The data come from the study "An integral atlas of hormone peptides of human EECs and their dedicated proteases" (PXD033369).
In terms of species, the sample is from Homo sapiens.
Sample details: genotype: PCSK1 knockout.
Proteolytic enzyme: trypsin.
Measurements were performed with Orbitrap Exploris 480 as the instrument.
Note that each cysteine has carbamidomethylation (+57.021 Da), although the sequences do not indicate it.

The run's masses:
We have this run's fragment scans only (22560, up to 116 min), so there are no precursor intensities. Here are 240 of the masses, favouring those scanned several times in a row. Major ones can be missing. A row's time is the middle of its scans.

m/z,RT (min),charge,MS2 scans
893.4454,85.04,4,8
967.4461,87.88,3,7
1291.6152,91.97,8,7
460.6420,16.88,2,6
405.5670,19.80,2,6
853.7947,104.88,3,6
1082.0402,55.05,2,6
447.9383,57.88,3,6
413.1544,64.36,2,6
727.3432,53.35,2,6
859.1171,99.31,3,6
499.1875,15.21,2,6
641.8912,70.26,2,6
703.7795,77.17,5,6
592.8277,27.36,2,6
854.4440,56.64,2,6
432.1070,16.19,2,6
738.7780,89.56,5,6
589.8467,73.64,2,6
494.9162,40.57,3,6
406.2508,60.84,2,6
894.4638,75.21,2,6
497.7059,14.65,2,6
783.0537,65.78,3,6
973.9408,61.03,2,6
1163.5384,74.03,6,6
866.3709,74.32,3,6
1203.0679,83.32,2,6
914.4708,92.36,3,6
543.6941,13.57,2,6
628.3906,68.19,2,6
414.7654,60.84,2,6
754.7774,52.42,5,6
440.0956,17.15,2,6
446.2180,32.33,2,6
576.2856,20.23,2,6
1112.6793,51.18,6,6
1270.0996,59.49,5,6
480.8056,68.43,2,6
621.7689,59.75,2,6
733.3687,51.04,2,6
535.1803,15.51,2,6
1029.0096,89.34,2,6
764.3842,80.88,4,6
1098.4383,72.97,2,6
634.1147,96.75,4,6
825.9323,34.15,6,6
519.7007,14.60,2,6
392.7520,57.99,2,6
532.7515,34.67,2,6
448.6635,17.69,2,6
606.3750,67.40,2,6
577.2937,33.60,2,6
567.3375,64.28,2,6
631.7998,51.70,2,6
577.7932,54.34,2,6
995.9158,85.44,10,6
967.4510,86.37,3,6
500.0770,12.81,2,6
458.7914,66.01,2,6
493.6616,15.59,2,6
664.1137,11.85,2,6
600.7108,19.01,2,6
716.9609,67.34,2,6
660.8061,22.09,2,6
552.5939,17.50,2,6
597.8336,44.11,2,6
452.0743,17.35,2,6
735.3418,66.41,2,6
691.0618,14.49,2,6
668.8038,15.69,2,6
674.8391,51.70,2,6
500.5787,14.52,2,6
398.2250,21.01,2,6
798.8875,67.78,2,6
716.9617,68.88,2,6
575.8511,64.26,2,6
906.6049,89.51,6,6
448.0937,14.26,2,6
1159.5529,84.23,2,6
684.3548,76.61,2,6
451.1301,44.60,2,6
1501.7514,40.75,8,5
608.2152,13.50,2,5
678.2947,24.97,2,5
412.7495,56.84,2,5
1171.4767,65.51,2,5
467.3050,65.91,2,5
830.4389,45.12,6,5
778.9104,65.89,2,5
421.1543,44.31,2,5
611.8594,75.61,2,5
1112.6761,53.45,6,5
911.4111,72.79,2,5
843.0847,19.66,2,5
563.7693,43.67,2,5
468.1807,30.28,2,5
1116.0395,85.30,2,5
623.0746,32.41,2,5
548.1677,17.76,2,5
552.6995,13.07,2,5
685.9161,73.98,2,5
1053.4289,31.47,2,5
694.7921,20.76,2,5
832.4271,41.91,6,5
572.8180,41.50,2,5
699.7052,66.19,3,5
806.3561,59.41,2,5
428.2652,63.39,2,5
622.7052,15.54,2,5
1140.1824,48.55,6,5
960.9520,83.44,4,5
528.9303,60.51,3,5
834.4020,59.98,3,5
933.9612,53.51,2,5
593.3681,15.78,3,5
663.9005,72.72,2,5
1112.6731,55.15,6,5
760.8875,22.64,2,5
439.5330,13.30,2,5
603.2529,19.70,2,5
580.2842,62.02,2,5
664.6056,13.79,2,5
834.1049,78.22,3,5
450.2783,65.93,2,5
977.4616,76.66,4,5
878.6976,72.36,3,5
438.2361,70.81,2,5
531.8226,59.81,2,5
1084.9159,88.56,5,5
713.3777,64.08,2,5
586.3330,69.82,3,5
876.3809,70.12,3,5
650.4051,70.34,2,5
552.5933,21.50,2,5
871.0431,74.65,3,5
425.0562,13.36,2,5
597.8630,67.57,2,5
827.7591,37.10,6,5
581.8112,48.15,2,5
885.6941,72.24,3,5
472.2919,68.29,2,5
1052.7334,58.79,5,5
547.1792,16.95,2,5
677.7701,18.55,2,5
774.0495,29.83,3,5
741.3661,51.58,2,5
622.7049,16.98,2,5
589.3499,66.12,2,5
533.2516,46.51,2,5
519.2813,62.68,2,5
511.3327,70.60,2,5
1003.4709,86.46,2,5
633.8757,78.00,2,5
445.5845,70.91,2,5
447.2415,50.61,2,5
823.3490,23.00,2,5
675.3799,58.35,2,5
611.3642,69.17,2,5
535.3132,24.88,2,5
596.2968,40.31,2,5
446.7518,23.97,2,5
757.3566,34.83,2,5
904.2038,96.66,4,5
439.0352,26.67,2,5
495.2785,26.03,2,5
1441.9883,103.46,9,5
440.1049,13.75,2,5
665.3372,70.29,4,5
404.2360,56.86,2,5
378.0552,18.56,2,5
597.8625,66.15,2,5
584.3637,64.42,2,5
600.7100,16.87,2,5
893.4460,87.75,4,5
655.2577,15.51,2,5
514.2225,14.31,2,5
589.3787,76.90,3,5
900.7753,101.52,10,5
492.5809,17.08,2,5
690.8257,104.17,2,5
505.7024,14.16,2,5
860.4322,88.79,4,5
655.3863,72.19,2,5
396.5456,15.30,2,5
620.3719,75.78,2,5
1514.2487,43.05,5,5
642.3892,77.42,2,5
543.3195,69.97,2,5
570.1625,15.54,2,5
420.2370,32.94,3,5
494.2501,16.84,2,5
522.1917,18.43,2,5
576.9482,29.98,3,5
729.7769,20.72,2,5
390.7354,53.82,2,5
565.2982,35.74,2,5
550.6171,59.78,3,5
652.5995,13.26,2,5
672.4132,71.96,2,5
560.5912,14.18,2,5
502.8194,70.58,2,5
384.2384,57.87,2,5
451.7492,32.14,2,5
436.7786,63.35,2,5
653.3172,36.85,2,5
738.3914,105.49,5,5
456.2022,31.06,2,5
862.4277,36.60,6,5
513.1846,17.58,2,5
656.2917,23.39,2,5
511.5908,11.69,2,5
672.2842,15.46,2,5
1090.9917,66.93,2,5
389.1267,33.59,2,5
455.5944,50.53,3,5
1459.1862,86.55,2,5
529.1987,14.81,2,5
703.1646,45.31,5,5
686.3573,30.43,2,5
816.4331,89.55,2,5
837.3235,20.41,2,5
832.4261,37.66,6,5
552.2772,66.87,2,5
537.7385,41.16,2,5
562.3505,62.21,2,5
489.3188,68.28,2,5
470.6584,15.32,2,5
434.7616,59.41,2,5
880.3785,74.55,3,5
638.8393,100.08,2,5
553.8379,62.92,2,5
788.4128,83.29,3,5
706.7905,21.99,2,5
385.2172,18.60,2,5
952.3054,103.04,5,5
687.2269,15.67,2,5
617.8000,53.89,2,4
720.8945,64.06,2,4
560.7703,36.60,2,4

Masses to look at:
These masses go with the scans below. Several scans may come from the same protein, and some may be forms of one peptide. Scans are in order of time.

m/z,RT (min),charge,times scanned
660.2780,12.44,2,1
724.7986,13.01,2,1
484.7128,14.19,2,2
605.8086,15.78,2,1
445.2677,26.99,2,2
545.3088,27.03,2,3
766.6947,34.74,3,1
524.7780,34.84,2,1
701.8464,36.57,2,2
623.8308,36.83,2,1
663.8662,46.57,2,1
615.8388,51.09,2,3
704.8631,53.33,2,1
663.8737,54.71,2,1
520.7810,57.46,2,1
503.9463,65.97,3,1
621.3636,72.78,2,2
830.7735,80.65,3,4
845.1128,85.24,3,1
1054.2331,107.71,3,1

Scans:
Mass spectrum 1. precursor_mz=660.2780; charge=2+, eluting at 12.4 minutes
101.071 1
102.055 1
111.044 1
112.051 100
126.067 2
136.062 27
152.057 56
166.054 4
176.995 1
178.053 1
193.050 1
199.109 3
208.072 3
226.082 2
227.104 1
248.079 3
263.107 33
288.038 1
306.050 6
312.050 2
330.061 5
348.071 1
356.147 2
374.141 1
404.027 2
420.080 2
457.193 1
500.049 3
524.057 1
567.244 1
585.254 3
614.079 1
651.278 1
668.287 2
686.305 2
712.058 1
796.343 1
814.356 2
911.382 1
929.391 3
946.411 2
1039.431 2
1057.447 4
Fragment assignments: {"166.054": "y1 +M(+15.99)", "263.107": "y2 +P", "227.104": "b2 +PE", "356.147": "b3 +E", "457.193": "b4 +T", "585.254": "b5 +Q", "686.305": "b6 +T", "814.356": "b7 +Q", "929.391": "b8 +D", "1057.447": "b9 +Q", "374.141": "y3-NH3", "567.244": "b5-H2O", "668.287": "b6-H2O", "796.343": "b7-H2O", "911.382": "b8-H2O", "1039.431": "b9-H2O", "199.109": "a2", "651.278": "prec-H2O²⁺", "101.071": "imm. Q", "102.055": "imm. E"}
Top candidate: PEETQTQDQPM(+15.99) [probable, 90%]; alternatively PEETQTQDQP(+15.99)M [unlikely, 5%]
Positional isomers that this scan does not fully resolve.
Protein: Heat shock protein HSP 90-alpha (HSP90AA1, P07900) (or a close relative)

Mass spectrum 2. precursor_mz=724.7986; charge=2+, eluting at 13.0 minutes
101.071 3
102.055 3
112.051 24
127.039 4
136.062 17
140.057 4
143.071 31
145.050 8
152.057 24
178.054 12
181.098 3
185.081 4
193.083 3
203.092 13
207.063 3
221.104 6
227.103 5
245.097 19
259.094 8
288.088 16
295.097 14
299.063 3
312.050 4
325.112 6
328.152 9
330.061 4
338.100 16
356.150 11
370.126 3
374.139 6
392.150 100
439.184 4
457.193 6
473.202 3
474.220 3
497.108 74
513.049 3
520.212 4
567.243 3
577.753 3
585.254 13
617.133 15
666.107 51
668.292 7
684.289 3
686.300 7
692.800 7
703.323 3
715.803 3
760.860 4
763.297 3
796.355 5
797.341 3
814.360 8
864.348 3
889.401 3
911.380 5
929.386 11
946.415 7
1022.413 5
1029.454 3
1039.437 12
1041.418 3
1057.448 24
Compared with scan 1, this peptide measures about 129.04 Da heavier. Shared peaks include that scan's b2, b3, b4, b5, b6, b7, b8 and b9. Shifted by that mass: that scan's y1 to 295.097 (y2 here), y2 to 392.150 (y3 here).
Fragment assignments: {"295.097": "y2 +M(+15.99)E", "392.150": "y3 +P", "520.212": "y4 +Q", "763.297": "y6 +QD", "864.348": "y7 +T", "227.103": "b2 +PE", "356.150": "b3 +E", "457.193": "b4 +T", "585.254": "b5 +Q", "686.300": "b6 +T", "814.360": "b7 +Q", "929.386": "b8 +D", "1057.448": "b9 +Q", "374.139": "y3-H2O", "439.184": "b4-H2O", "567.243": "b5-H2O", "668.292": "b6-H2O", "796.355": "b7-H2O", "797.341": "b7-NH3", "911.380": "b8-H2O", "1039.437": "b9-H2O", "328.152": "a3", "1029.454": "a9", "692.800": "prec-CH4SO²⁺", "715.803": "prec-H2O²⁺", "473.202": "internal-QTQD", "101.071": "imm. Q", "102.055": "imm. E"}
Top candidate: PEETQTQDQPM(+15.99)E [confident, 99%]
Protein: Heat shock protein HSP 90-alpha (HSP90AA1, P07900) (or a close relative)

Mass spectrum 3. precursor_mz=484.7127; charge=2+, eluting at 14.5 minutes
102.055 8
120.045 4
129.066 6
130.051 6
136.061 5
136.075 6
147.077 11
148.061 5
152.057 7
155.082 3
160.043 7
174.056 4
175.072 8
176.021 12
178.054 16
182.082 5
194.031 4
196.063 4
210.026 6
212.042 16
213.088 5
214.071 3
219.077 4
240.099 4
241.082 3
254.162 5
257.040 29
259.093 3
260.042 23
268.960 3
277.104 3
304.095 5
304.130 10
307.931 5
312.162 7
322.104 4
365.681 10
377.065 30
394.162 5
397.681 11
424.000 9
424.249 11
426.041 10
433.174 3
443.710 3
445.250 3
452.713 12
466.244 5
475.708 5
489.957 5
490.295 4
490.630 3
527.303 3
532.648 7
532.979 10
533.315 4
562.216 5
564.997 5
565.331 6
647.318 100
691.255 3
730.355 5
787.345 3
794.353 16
Fragment assignments: {"182.082": "y1 +Y", "394.162": "y3 +PD", "647.318": "y5 +PR", "794.353": "y6 +M(+15.99)", "397.681": "y6²⁺", "175.072": "b2 +SS", "322.104": "b3 +M(+15.99)", "787.345": "b7", "730.355": "y6-CH4SO", "365.681": "y6-CH4SO²⁺", "304.095": "b3-H2O", "147.077": "a2", "452.713": "prec-CH4SO²⁺", "475.708": "prec-H2O²⁺", "466.244": "internal-PRPD", "136.075": "imm. Y"}
Top candidate: SSM(+15.99)PRPDY [probable, 90%]
Protein: Mucin-13 (MUC13, Q9H3R2)

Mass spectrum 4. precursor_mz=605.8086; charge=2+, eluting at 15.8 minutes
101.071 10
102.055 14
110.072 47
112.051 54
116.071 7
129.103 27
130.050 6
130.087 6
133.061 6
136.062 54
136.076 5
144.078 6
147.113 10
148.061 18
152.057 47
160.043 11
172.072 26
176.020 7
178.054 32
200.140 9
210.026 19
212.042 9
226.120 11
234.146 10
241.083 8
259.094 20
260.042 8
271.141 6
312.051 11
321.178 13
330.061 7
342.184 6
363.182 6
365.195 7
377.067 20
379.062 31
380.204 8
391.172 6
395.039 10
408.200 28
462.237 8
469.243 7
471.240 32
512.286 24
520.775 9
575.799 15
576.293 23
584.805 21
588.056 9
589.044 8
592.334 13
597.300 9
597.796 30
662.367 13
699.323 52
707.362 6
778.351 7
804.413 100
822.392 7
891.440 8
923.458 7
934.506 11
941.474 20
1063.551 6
Fragment assignments: {"148.061": "y1 +E", "699.323": "y6", "200.140": "b2 +AK", "512.286": "b5 +SPQ", "934.506": "b9", "1063.551": "b10 +E", "130.050": "y1-H2O", "259.094": "y2-H2O", "101.071": "imm. Q", "102.055": "imm. E"}
Top candidate: AKSPQPPVEEE [possible, 60%]
Protein: Heterogeneous nuclear ribonucleoprotein U (HNRNPU, Q00839), if the peptide is right

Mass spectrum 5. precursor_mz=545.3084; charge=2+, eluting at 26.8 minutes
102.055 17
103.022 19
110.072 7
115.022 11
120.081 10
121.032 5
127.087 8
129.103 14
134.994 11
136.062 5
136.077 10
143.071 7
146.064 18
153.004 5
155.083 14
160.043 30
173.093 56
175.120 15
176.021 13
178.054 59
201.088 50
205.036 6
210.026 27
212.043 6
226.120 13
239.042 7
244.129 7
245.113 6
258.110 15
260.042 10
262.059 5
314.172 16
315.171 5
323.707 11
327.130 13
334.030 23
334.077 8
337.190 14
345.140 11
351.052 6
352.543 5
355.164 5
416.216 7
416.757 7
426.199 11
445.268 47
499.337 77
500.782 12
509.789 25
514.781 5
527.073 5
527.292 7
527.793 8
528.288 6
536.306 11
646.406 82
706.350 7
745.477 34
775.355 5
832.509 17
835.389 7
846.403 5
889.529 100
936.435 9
Fragment assignments: {"175.120": "y1 +R", "499.337": "y4 +PKV", "646.406": "y5 +F", "323.707": "y5²⁺", "745.477": "y6 +V", "832.509": "y7 +S", "416.757": "y7²⁺", "889.529": "y8 +G", "445.268": "y8²⁺", "509.789": "y9²⁺ +E", "201.088": "b2 +AE", "258.110": "b3 +G", "345.140": "b4 +S", "500.782": "y9-H2O²⁺", "327.130": "b4-H2O", "426.199": "b5-H2O", "173.093": "a2", "536.306": "prec-H2O²⁺", "226.120": "internal-GSV-H2O", "244.129": "internal-GSV", "102.055": "imm. E", "120.081": "imm. F"}
Top candidate: AEGSVFPKVR [confident, 99%]
Protein: Mucin-13 (MUC13, Q9H3R2)

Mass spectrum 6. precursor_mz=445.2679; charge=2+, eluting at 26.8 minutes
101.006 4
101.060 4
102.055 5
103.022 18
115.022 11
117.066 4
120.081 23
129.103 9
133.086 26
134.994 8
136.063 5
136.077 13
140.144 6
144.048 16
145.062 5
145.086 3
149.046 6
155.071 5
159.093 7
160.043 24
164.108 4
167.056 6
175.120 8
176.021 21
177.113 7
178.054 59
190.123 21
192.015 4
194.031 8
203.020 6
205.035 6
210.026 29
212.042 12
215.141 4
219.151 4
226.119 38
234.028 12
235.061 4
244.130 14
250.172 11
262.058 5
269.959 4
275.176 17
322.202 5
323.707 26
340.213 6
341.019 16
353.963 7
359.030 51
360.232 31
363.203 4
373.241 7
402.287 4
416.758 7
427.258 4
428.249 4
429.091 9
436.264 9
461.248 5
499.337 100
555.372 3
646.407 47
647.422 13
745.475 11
Relative to scan 5, this peptide measures about 200.08 Da lighter. Recurring here: that scan's y1, y4, y5, y5²⁺, y6 and y7²⁺. Moved by the same mass: that scan's b4 to 145.062 (b2 here).
Fragment assignments: {"175.120": "y1 +R", "402.287": "y3 +KV", "499.337": "y4 +P", "250.172": "y4²⁺", "646.407": "y5 +F", "323.707": "y5²⁺", "745.475": "y6 +V", "373.241": "y6²⁺", "416.758": "y7²⁺ +S", "145.062": "b2 +GS", "244.130": "b3 +V", "226.119": "b3-H2O", "117.066": "a2", "436.264": "prec-H2O²⁺", "120.081": "imm. F"}
Top candidate: GSVFPKVR [confident, 99%]
Protein: Mucin-13 (MUC13, Q9H3R2)

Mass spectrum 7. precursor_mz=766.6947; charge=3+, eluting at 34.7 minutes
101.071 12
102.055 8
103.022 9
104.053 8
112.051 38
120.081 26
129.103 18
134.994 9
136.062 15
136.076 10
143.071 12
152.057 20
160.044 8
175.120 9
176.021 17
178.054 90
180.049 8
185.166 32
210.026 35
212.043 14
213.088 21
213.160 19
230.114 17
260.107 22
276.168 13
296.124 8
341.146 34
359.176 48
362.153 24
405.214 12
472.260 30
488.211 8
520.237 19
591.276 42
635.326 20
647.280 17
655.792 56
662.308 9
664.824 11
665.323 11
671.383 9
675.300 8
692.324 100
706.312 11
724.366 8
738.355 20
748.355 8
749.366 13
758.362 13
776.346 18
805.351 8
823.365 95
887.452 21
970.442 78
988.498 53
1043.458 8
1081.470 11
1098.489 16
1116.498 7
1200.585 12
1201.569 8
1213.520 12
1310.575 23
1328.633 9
Fragment assignments: {"175.120": "y1 +R", "276.168": "y2 +T", "405.214": "y3 +E", "520.237": "y4 +D", "591.276": "y5 +A", "692.324": "y6 +T", "823.365": "y7 +M", "970.442": "y8 +F", "1098.489": "y9 +Q", "1213.520": "y10 +D", "1310.575": "y11 +P", "655.792": "y11²⁺", "706.312": "y12²⁺ +T", "1043.458": "y18²⁺", "213.160": "b2 +LV", "671.383": "b6", "887.452": "b8 +SE", "988.498": "b9 +T", "1200.585": "b11 +PD", "1328.633": "b12 +Q", "664.824": "b12²⁺", "738.355": "b13²⁺ +F", "675.300": "y6-NH3", "805.351": "y7-H2O", "1081.470": "y9-NH3", "647.280": "y11-NH3²⁺", "185.166": "a2", "213.088": "internal-PD", "341.146": "internal-PDQ", "101.071": "imm. Q", "102.055": "imm. E", "104.053": "imm. M", "120.081": "imm. F", "665.323": "b12²⁺+i"}
Top candidate: LVNKESSETPDQFMTADETR [confident, 99%]
Protein: CD44 antigen (CD44, P16070)

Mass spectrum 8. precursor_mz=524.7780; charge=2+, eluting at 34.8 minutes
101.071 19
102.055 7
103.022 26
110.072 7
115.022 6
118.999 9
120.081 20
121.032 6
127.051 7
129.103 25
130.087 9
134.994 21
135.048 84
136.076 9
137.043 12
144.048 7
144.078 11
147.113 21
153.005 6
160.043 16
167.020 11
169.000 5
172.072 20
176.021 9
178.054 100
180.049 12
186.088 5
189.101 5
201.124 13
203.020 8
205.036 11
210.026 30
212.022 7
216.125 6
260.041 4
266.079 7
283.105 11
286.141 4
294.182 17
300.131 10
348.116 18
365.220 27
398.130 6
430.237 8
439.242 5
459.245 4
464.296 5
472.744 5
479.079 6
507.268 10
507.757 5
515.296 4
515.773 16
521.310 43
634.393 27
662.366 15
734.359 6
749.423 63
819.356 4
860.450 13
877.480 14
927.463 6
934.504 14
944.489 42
Fragment assignments: {"147.113": "y1 +K", "294.182": "y2 +F", "365.220": "y3 +A", "521.310": "y5 +GV", "634.393": "y6 +L", "749.423": "y7 +D", "877.480": "y8 +Q", "439.242": "y8²⁺", "934.504": "y9 +G", "172.072": "b2 +NG", "300.131": "b3 +Q", "129.103": "y1-H2O", "130.087": "y1-NH3", "860.450": "y8-NH3", "430.237": "y8-H2O²⁺", "459.245": "y9-NH3²⁺", "283.105": "b3-NH3", "398.130": "b4-NH3", "144.078": "a2", "515.773": "prec-H2O²⁺", "286.141": "internal-DLG", "101.071": "imm. Q", "120.081": "imm. F"}
Top candidate: NGQDLGVAFK [confident, 99%]
Protein: Heterogeneous nuclear ribonucleoprotein U (HNRNPU, Q00839)

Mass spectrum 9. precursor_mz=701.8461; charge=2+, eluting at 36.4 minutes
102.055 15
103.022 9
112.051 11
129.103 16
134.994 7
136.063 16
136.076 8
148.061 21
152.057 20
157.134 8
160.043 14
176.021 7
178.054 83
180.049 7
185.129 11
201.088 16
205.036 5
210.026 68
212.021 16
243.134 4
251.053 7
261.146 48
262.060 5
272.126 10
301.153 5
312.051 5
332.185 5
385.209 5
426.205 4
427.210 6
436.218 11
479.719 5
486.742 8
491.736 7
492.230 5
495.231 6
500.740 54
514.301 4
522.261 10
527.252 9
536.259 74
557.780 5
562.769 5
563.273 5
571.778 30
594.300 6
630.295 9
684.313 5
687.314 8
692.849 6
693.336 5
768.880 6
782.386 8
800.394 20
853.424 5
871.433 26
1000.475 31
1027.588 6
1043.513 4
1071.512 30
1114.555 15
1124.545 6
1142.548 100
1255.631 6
Fragment assignments: {"148.061": "y1 +E", "261.146": "y2 +L", "332.185": "y3 +A", "687.314": "b6", "800.394": "b7 +L", "871.433": "b8 +A", "436.218": "b8²⁺", "1000.475": "b9 +E", "500.740": "b9²⁺", "1071.512": "b10 +A", "536.259": "b10²⁺", "1142.548": "b11 +A", "571.778": "b11²⁺", "1255.631": "b12 +L", "243.134": "y2-H2O", "385.209": "y4-H2O", "782.386": "b7-H2O", "853.424": "b8-H2O", "427.210": "b8-H2O²⁺", "491.736": "b9-H2O²⁺", "492.230": "b9-NH3²⁺", "527.252": "b10-H2O²⁺", "1124.545": "b11-H2O", "562.769": "b11-H2O²⁺", "102.055": "a1", "1043.513": "a10", "1114.555": "a11", "692.849": "prec-H2O²⁺", "693.336": "prec-NH3²⁺", "157.134": "internal-AL-CO", "185.129": "internal-AL", "201.088": "internal-EA", "272.126": "internal-AEA", "563.273": "b11-H2O²⁺+i"}
Top candidate: ENSREALAEAALE [confident, 99%]
Protein: Na(+)/H(+) exchange regulatory cofactor NHE-RF1 (NHERF1, O14745)

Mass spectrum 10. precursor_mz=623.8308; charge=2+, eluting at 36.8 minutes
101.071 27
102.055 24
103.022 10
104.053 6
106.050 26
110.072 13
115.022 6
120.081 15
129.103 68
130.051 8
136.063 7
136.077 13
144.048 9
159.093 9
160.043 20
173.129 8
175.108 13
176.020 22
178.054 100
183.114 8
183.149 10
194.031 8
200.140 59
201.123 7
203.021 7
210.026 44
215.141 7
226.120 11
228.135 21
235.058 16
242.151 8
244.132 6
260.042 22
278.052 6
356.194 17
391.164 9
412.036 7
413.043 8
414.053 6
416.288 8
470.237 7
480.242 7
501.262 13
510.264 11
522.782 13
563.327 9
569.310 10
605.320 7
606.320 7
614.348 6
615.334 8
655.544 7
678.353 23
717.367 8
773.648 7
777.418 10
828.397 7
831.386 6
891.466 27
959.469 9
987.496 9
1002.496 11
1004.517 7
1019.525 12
Fragment assignments: {"175.108": "y2 +GV", "416.288": "y4 +KI", "563.327": "y5 +M(+15.99)", "678.353": "y6 +D", "777.418": "y7 +V", "891.466": "y8 +N", "1019.525": "y9 +Q", "510.264": "y9²⁺", "228.135": "b2 +NL", "356.194": "b3 +Q", "470.237": "b4 +N", "569.310": "b5 +V", "959.469": "b8 +DM(+15.99)K", "480.242": "b8²⁺", "1002.496": "y9-NH3", "501.262": "y9-H2O²⁺", "200.140": "a2", "391.164": "internal-DM(+15.99)K", "101.071": "imm. Q", "104.053": "imm. M"}
Top candidate: NLQNVDM(+15.99)KIGV [confident, 99%]
Protein: CD44 antigen (CD44, P16070)

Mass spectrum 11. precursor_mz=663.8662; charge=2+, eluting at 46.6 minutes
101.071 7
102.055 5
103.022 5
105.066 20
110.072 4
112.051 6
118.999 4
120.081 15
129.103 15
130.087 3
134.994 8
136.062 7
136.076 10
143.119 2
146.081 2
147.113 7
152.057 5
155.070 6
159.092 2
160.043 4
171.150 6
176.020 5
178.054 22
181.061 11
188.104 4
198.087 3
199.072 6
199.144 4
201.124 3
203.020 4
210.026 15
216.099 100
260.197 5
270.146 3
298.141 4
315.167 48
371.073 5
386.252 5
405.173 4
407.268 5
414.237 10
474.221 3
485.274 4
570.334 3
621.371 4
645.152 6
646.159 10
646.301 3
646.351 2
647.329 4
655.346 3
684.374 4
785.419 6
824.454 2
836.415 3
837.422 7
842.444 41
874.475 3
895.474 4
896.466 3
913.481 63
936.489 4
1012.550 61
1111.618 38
Fragment assignments: {"147.113": "y1 +K", "260.197": "y2 +I", "407.268": "y3 +F", "570.334": "y4 +Y", "684.374": "y5 +N", "785.419": "y6 +T", "842.444": "y7 +G", "913.481": "y8 +A", "1012.550": "y9 +V", "1111.618": "y10 +V", "216.099": "b2 +SQ", "315.167": "b3 +V", "414.237": "b4 +V", "485.274": "b5 +A", "129.103": "y1-H2O", "130.087": "y1-NH3", "895.474": "y8-H2O", "198.087": "b2-H2O", "199.072": "b2-NH3", "298.141": "b3-NH3", "188.104": "a2", "655.346": "prec-NH3²⁺", "171.150": "internal-VV-CO", "199.144": "internal-VV", "101.071": "imm. Q", "120.081": "imm. F", "136.076": "imm. Y"}
Top candidate: SQVVAGTNYFIK [confident, 99%]
Protein: Cystatin-B (CSTB, P04080)

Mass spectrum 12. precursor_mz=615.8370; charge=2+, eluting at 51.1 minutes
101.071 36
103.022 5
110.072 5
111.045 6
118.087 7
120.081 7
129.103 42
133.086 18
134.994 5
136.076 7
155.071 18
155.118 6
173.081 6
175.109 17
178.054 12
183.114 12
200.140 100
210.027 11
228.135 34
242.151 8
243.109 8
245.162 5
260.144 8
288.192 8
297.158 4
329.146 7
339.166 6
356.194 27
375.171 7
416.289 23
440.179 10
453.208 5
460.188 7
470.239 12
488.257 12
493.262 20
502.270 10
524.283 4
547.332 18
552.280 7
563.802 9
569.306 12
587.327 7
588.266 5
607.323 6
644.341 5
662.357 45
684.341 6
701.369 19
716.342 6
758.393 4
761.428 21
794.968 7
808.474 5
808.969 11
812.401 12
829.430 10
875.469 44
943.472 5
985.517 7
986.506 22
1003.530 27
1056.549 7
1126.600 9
Compared with scan 10, the neutral mass is about 15.99 Da lighter. Recurring here: scan 10's b2, b3, b4, b5, y2 and y4. Shifted by that mass: scan 10's b8 to 943.472, y5 to 547.332, y6 to 662.357, y7 to 761.428, y8 to 875.469.
Fragment assignments: {"118.087": "y1 +V", "175.109": "y2 +G", "288.192": "y3 +I", "416.289": "y4 +K", "547.332": "y5 +M", "662.357": "y6 +D", "761.428": "y7 +V", "875.469": "y8 +N", "1003.530": "y9 +Q", "502.270": "y9²⁺", "228.135": "b2 +NL", "356.194": "b3 +Q", "470.239": "b4 +N", "569.306": "b5 +V", "684.341": "b6 +D", "943.472": "b8 +MK", "1056.549": "b9 +I", "644.341": "y6-H2O", "985.517": "y9-H2O", "986.506": "y9-NH3", "493.262": "y9-H2O²⁺", "339.166": "b3-NH3", "453.208": "b4-NH3", "552.280": "b5-NH3", "200.140": "a2", "607.323": "prec-NH3²⁺", "242.151": "internal-LQ", "243.109": "internal-QN", "260.144": "internal-MK", "329.146": "internal-NVD", "375.171": "internal-DMK", "460.188": "internal-NVDM", "488.257": "internal-DMKI", "101.071": "imm. Q"}
Top candidate: NLQNVDMKIGV [confident, 99%]
Protein: CD44 antigen (CD44, P16070)

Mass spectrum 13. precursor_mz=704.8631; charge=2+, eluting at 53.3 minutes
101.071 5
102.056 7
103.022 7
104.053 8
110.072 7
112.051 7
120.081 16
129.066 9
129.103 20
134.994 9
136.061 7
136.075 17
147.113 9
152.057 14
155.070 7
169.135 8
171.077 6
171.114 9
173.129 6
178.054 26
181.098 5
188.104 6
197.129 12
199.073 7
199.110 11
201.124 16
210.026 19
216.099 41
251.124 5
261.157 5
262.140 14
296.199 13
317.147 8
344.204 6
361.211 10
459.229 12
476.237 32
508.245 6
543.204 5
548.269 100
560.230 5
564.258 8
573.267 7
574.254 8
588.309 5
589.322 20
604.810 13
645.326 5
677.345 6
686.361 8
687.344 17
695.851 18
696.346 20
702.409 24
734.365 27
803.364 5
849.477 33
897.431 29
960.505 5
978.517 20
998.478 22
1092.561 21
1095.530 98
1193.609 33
Fragment assignments: {"147.113": "y1 +K", "262.140": "y2 +D", "361.211": "y3 +V", "476.237": "y4 +D", "589.322": "y5 +I", "702.409": "y6 +L", "849.477": "y7 +F", "978.517": "y8 +E", "1092.561": "y9 +N", "1193.609": "y10 +T", "216.099": "b2 +TN", "317.147": "b3 +T", "560.230": "b5 +NE", "129.103": "y1-H2O", "960.505": "y8-H2O", "588.309": "y10-H2O²⁺", "645.326": "y11-H2O²⁺", "199.073": "b2-NH3", "543.204": "b5-NH3", "803.364": "b7-NH3", "188.104": "a2", "695.851": "prec-H2O²⁺", "696.346": "prec-NH3²⁺", "102.056": "imm. E", "120.081": "imm. F"}
Top candidate: TNTNEFLIDVDK [confident, 99%]
Protein: Tissue factor (F3, P13726)

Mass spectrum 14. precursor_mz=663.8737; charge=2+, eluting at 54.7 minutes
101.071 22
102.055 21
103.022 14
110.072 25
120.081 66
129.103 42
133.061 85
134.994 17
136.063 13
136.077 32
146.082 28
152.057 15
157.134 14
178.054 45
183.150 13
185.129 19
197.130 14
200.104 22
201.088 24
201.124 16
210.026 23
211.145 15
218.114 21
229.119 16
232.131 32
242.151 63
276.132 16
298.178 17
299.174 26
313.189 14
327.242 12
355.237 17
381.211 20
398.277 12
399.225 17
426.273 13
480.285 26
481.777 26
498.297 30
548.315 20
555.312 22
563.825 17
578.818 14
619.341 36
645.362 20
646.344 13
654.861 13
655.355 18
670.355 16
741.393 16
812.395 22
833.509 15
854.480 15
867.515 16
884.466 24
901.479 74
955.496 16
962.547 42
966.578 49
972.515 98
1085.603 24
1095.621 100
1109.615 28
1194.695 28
Fragment assignments: {"133.061": "y1 +N", "232.131": "y2 +V", "901.479": "y8", "972.515": "y9 +A", "1085.603": "y10 +L", "242.151": "b3 +AGL", "355.237": "b4 +L", "426.273": "b5 +A", "867.515": "b9", "966.578": "b10 +V", "1095.621": "b11 +E", "548.315": "b11²⁺", "1194.695": "b12 +V", "555.312": "y5-H2O", "955.496": "y9-NH3", "101.071": "a2", "327.242": "a4", "398.277": "a5", "157.134": "internal-LA-CO", "185.129": "internal-LA", "201.124": "internal-VE-CO", "229.119": "internal-VE", "102.055": "imm. E"}
Top candidate: AGLLAGDRLVEVN [confident, 99%]
Protein: Na(+)/H(+) exchange regulatory cofactor NHE-RF1 (NHERF1, O14745)

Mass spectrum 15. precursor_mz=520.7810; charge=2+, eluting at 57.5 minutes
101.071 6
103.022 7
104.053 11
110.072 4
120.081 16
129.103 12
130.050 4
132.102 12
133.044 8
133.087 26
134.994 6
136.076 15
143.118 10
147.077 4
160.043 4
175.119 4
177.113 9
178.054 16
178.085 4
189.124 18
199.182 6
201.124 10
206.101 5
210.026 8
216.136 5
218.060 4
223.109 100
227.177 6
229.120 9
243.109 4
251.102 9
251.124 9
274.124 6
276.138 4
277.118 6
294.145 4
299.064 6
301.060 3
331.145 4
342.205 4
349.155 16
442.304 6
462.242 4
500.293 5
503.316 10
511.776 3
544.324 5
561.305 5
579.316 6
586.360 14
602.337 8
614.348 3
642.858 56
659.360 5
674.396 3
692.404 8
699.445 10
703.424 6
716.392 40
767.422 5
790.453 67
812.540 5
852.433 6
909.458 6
Fragment assignments: {"132.102": "y1 +L", "189.124": "y2 +G", "349.155": "y3 +C", "462.242": "y4 +L", "703.424": "y6 +KL", "790.453": "y7 +S", "251.102": "b2 +SY", "579.316": "b5 +SKL", "692.404": "b6 +L", "852.433": "b7 +C", "909.458": "b8 +G", "331.145": "y3-H2O", "561.305": "b5-H2O", "674.396": "b6-H2O", "223.109": "a2", "511.776": "prec-H2O²⁺", "199.182": "internal-LL-CO", "216.136": "internal-SK", "218.060": "internal-CG", "227.177": "internal-LL", "274.124": "internal-LC", "442.304": "internal-SKLL", "133.044": "imm. C(cam)", "136.076": "imm. Y"}
Top candidate: SYSKLLCGL [confident, 99%]
Protein: Macrophage migration inhibitory factor (MIF, P14174)

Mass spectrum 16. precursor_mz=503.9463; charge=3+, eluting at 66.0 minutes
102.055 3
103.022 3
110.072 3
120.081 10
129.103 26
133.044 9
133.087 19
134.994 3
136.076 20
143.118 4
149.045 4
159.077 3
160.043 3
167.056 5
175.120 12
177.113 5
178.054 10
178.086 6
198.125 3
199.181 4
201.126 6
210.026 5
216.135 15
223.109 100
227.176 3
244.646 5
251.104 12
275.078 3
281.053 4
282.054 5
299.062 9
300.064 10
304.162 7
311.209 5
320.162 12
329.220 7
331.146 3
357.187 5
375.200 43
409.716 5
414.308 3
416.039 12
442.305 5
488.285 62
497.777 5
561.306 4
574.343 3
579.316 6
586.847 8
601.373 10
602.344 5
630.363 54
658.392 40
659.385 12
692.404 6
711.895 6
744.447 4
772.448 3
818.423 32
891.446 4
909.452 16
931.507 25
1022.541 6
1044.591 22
Compared with scan 15, the neutral mass is about 469.27 Da heavier. The peaks in common include that scan's b2, b5, b6 and b8. Shifted by that mass: scan 15's y1 to 601.373 (y5 here), y2 to 658.392 (y6 here), y3 to 818.423 (y7 here), y4 to 931.507 (y8 here).
Fragment assignments: {"175.120": "y1 +R", "304.162": "y2 +E", "375.200": "y3 +A", "488.285": "y4 +L", "244.646": "y4²⁺", "601.373": "y5 +L", "658.392": "y6 +G", "818.423": "y7 +C", "409.716": "y7²⁺", "931.507": "y8 +L", "1044.591": "y9 +L", "586.847": "y10²⁺ +K", "630.363": "y11²⁺ +S", "711.895": "y12²⁺ +Y", "251.104": "b2 +SY", "579.316": "b5 +SKL", "692.404": "b6 +L", "909.452": "b8 +CG", "1022.541": "b9 +L", "357.187": "y3-H2O", "561.306": "b5-H2O", "891.446": "b8-H2O", "223.109": "a2", "198.125": "internal-SK-H2O", "199.181": "internal-LL-CO", "216.135": "internal-SK", "227.176": "internal-LL", "311.209": "internal-SKL-H2O", "329.220": "internal-SKL", "331.146": "internal-LCG", "442.305": "internal-SKLL", "102.055": "imm. E", "133.044": "imm. C(cam)", "136.076": "imm. Y"}
Top candidate: SYSKLLCGLLAER [confident, 99%]
Protein: Macrophage migration inhibitory factor (MIF, P14174)

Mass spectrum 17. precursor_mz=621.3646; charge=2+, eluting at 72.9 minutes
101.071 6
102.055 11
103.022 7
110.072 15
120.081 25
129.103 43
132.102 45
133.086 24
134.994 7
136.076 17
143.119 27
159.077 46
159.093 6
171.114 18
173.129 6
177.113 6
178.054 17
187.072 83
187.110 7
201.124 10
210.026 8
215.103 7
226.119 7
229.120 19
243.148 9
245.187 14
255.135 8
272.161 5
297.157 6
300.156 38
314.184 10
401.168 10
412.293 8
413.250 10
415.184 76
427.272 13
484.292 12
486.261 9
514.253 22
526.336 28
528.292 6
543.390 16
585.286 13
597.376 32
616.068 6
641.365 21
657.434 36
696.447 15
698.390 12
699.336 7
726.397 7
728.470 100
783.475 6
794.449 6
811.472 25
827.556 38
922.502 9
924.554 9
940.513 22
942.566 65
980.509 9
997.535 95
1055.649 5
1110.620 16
Fragment assignments: {"132.102": "y1 +I", "245.187": "y2 +I", "543.390": "y5 +KIG", "657.434": "y6 +N", "728.470": "y7 +A", "942.566": "y9 +DV", "1055.649": "y10 +L", "187.072": "b2 +DA", "300.156": "b3 +L", "415.184": "b4 +D", "514.253": "b5 +V", "585.286": "b6 +A", "699.336": "b7 +N", "940.513": "b9 +KI", "997.535": "b10 +G", "1110.620": "b11 +I", "924.554": "y9-H2O", "922.502": "b9-H2O", "980.509": "b10-NH3", "159.077": "a2", "272.161": "a3", "486.261": "a5", "143.119": "internal-VA-CO", "171.114": "internal-VA", "187.110": "internal-DV-CO", "201.124": "internal-LD-CO", "215.103": "internal-DV", "229.120": "internal-LD", "243.148": "internal-NK", "314.184": "internal-ANK", "412.293": "internal-KIGI", "413.250": "internal-VANK"}
Top candidate: DALDVANKIGII [confident, 99%]
Protein: Large ribosomal subunit protein uL23 (RPL23A, P62750)

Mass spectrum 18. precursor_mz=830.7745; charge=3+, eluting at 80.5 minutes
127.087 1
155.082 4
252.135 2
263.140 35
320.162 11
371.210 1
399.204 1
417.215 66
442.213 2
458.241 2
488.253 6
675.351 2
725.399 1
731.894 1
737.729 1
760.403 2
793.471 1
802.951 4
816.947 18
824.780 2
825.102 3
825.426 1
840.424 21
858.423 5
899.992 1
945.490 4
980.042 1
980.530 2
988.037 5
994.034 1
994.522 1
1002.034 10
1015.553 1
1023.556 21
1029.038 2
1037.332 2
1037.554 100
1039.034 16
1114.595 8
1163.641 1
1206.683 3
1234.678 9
Fragment assignments: {"263.140": "y2 +PF", "320.162": "y3 +G", "417.215": "y4 +P", "488.253": "y5 +A", "858.423": "y8 +PCL", "458.241": "b4", "725.399": "b7 +PAV", "840.424": "b8 +D", "675.351": "b13²⁺", "731.894": "b14²⁺ +L", "760.403": "b15²⁺ +G", "816.947": "b16²⁺ +L", "945.490": "b18²⁺ +PC", "1002.034": "b19²⁺ +L", "1037.554": "b20²⁺ +A", "1114.595": "b22²⁺ +PG", "399.204": "y4-H2O", "1029.038": "b20-NH3²⁺", "825.102": "prec-NH3³⁺", "127.087": "internal-PG-CO", "155.082": "internal-PG", "252.135": "internal-PGP", "442.213": "internal-PCLA"}
Top candidate: DVSRPAVDPAANRLGLPCLAPGPF [confident, 99%]
Protein: Neuropeptide W (NPW, Q8N729)

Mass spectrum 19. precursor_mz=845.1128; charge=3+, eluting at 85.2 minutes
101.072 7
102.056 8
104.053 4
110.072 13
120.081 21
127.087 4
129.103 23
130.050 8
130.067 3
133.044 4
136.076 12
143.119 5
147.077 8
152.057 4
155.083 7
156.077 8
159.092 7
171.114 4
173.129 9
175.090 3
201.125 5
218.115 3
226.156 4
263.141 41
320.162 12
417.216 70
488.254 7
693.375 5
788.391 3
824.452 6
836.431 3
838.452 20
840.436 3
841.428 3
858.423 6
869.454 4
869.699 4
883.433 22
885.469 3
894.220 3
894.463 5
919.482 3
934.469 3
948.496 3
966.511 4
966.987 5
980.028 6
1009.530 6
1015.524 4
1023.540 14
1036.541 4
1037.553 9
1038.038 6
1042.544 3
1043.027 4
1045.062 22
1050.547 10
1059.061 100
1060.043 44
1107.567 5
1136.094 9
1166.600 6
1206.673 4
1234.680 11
Fragment assignments: nothing assigned
Top candidate: unidentified

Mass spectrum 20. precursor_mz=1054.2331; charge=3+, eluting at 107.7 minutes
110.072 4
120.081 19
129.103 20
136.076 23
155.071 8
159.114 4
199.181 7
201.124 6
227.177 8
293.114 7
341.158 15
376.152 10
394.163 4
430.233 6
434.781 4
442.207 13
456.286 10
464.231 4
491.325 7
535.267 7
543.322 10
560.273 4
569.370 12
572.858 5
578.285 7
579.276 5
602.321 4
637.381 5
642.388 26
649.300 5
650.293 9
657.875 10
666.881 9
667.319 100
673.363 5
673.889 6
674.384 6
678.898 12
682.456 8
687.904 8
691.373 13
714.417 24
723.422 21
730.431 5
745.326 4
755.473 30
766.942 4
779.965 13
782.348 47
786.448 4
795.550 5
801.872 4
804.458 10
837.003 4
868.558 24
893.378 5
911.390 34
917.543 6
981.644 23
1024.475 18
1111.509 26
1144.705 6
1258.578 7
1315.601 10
Fragment assignments: {"341.158": "y3 +HAN", "442.207": "y4 +T", "667.319": "y6 +PQ", "782.348": "y7 +D", "911.390": "y8 +E", "1024.475": "y9 +L", "1111.509": "y10 +S", "1258.578": "y11 +F", "1315.601": "y12 +G", "801.872": "y15²⁺ +LSS", "430.233": "b4", "543.322": "b5 +L", "642.388": "b6 +V", "755.473": "b7 +I", "868.558": "b8 +L", "434.781": "b8²⁺", "981.644": "b9 +L", "491.325": "b9²⁺", "1144.705": "b10 +Y", "572.858": "b10²⁺", "637.381": "b11²⁺ +E", "687.904": "b12²⁺ +T", "723.422": "b13²⁺ +A", "779.965": "b14²⁺ +L", "650.293": "y6-NH3", "893.378": "y8-H2O", "678.898": "b12-H2O²⁺", "714.417": "b13-H2O²⁺", "159.114": "a2", "199.181": "internal-IL-CO", "201.124": "internal-LS", "227.177": "internal-IL", "293.114": "internal-YE", "376.152": "internal-YET-H2O", "394.163": "internal-YET", "456.286": "internal-VKDL", "464.231": "internal-PQTH", "535.267": "internal-PQTHA", "110.072": "imm. H", "120.081": "imm. F", "136.076": "imm. Y"}
Top candidate: SVKDLVILLYETALLSSGFSLEDPQTHAN [confident, 99%]
Protein: Heat shock protein HSP 90-alpha (HSP90AA1, P07900)

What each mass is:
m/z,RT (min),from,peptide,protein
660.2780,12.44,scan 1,PEETQTQDQPM(+15.99) (site uncertain),HSP90AA1 (or a close relative)
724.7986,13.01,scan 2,PEETQTQDQPM(+15.99)E,HSP90AA1 (or a close relative)
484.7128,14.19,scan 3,SSM(+15.99)PRPDY,MUC13
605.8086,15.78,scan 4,AKSPQPPVEEE (uncertain),"HNRNPU, if the peptide is right"
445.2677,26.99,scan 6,GSVFPKVR,MUC13
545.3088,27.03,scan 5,AEGSVFPKVR,MUC13
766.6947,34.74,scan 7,LVNKESSETPDQFMTADETR,CD44
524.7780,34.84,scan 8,NGQDLGVAFK,HNRNPU
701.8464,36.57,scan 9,ENSREALAEAALE,NHERF1
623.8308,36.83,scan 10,NLQNVDM(+15.99)KIGV,CD44
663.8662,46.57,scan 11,SQVVAGTNYFIK,CSTB
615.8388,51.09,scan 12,NLQNVDMKIGV,CD44
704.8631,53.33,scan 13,TNTNEFLIDVDK,F3
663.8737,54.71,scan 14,AGLLAGDRLVEVN,NHERF1
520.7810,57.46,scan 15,SYSKLLCGL,MIF
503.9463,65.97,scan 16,SYSKLLCGLLAER,MIF
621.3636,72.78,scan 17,DALDVANKIGII,RPL23A
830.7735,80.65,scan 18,DVSRPAVDPAANRLGLPCLAPGPF,NPW
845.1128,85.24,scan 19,unknown,-
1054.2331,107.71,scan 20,SVKDLVILLYETALLSSGFSLEDPQTHAN,HSP90AA1

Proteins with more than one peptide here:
- Scans 1, 2 and 20: 3 peptides of Heat shock protein HSP 90-alpha (HSP90AA1, P07900). These scans cover residues 2-13 and 658-686 of its 732 residues. 2 of the peptides could also come from a close relative.
- Scans 3, 5 and 6: 3 peptides of Mucin-13 (MUC13, Q9H3R2). These scans cover residues 479-488 and 505-512 of its 512 residues.
- Scans 7, 10 and 12: 2 peptides of CD44 antigen (CD44, P16070). These scans cover residues 712-742 of its 742 residues.
- Scans 9 and 14: 2 peptides of Na(+)/H(+) exchange regulatory cofactor NHE-RF1 (NHERF1, O14745). These scans cover residues 51-63 and 267-279 of its 358 residues.
- Scans 15 and 16: 2 peptides of Macrophage migration inhibitory factor (MIF, P14174). These scans cover residues 75-87 of its 115 residues.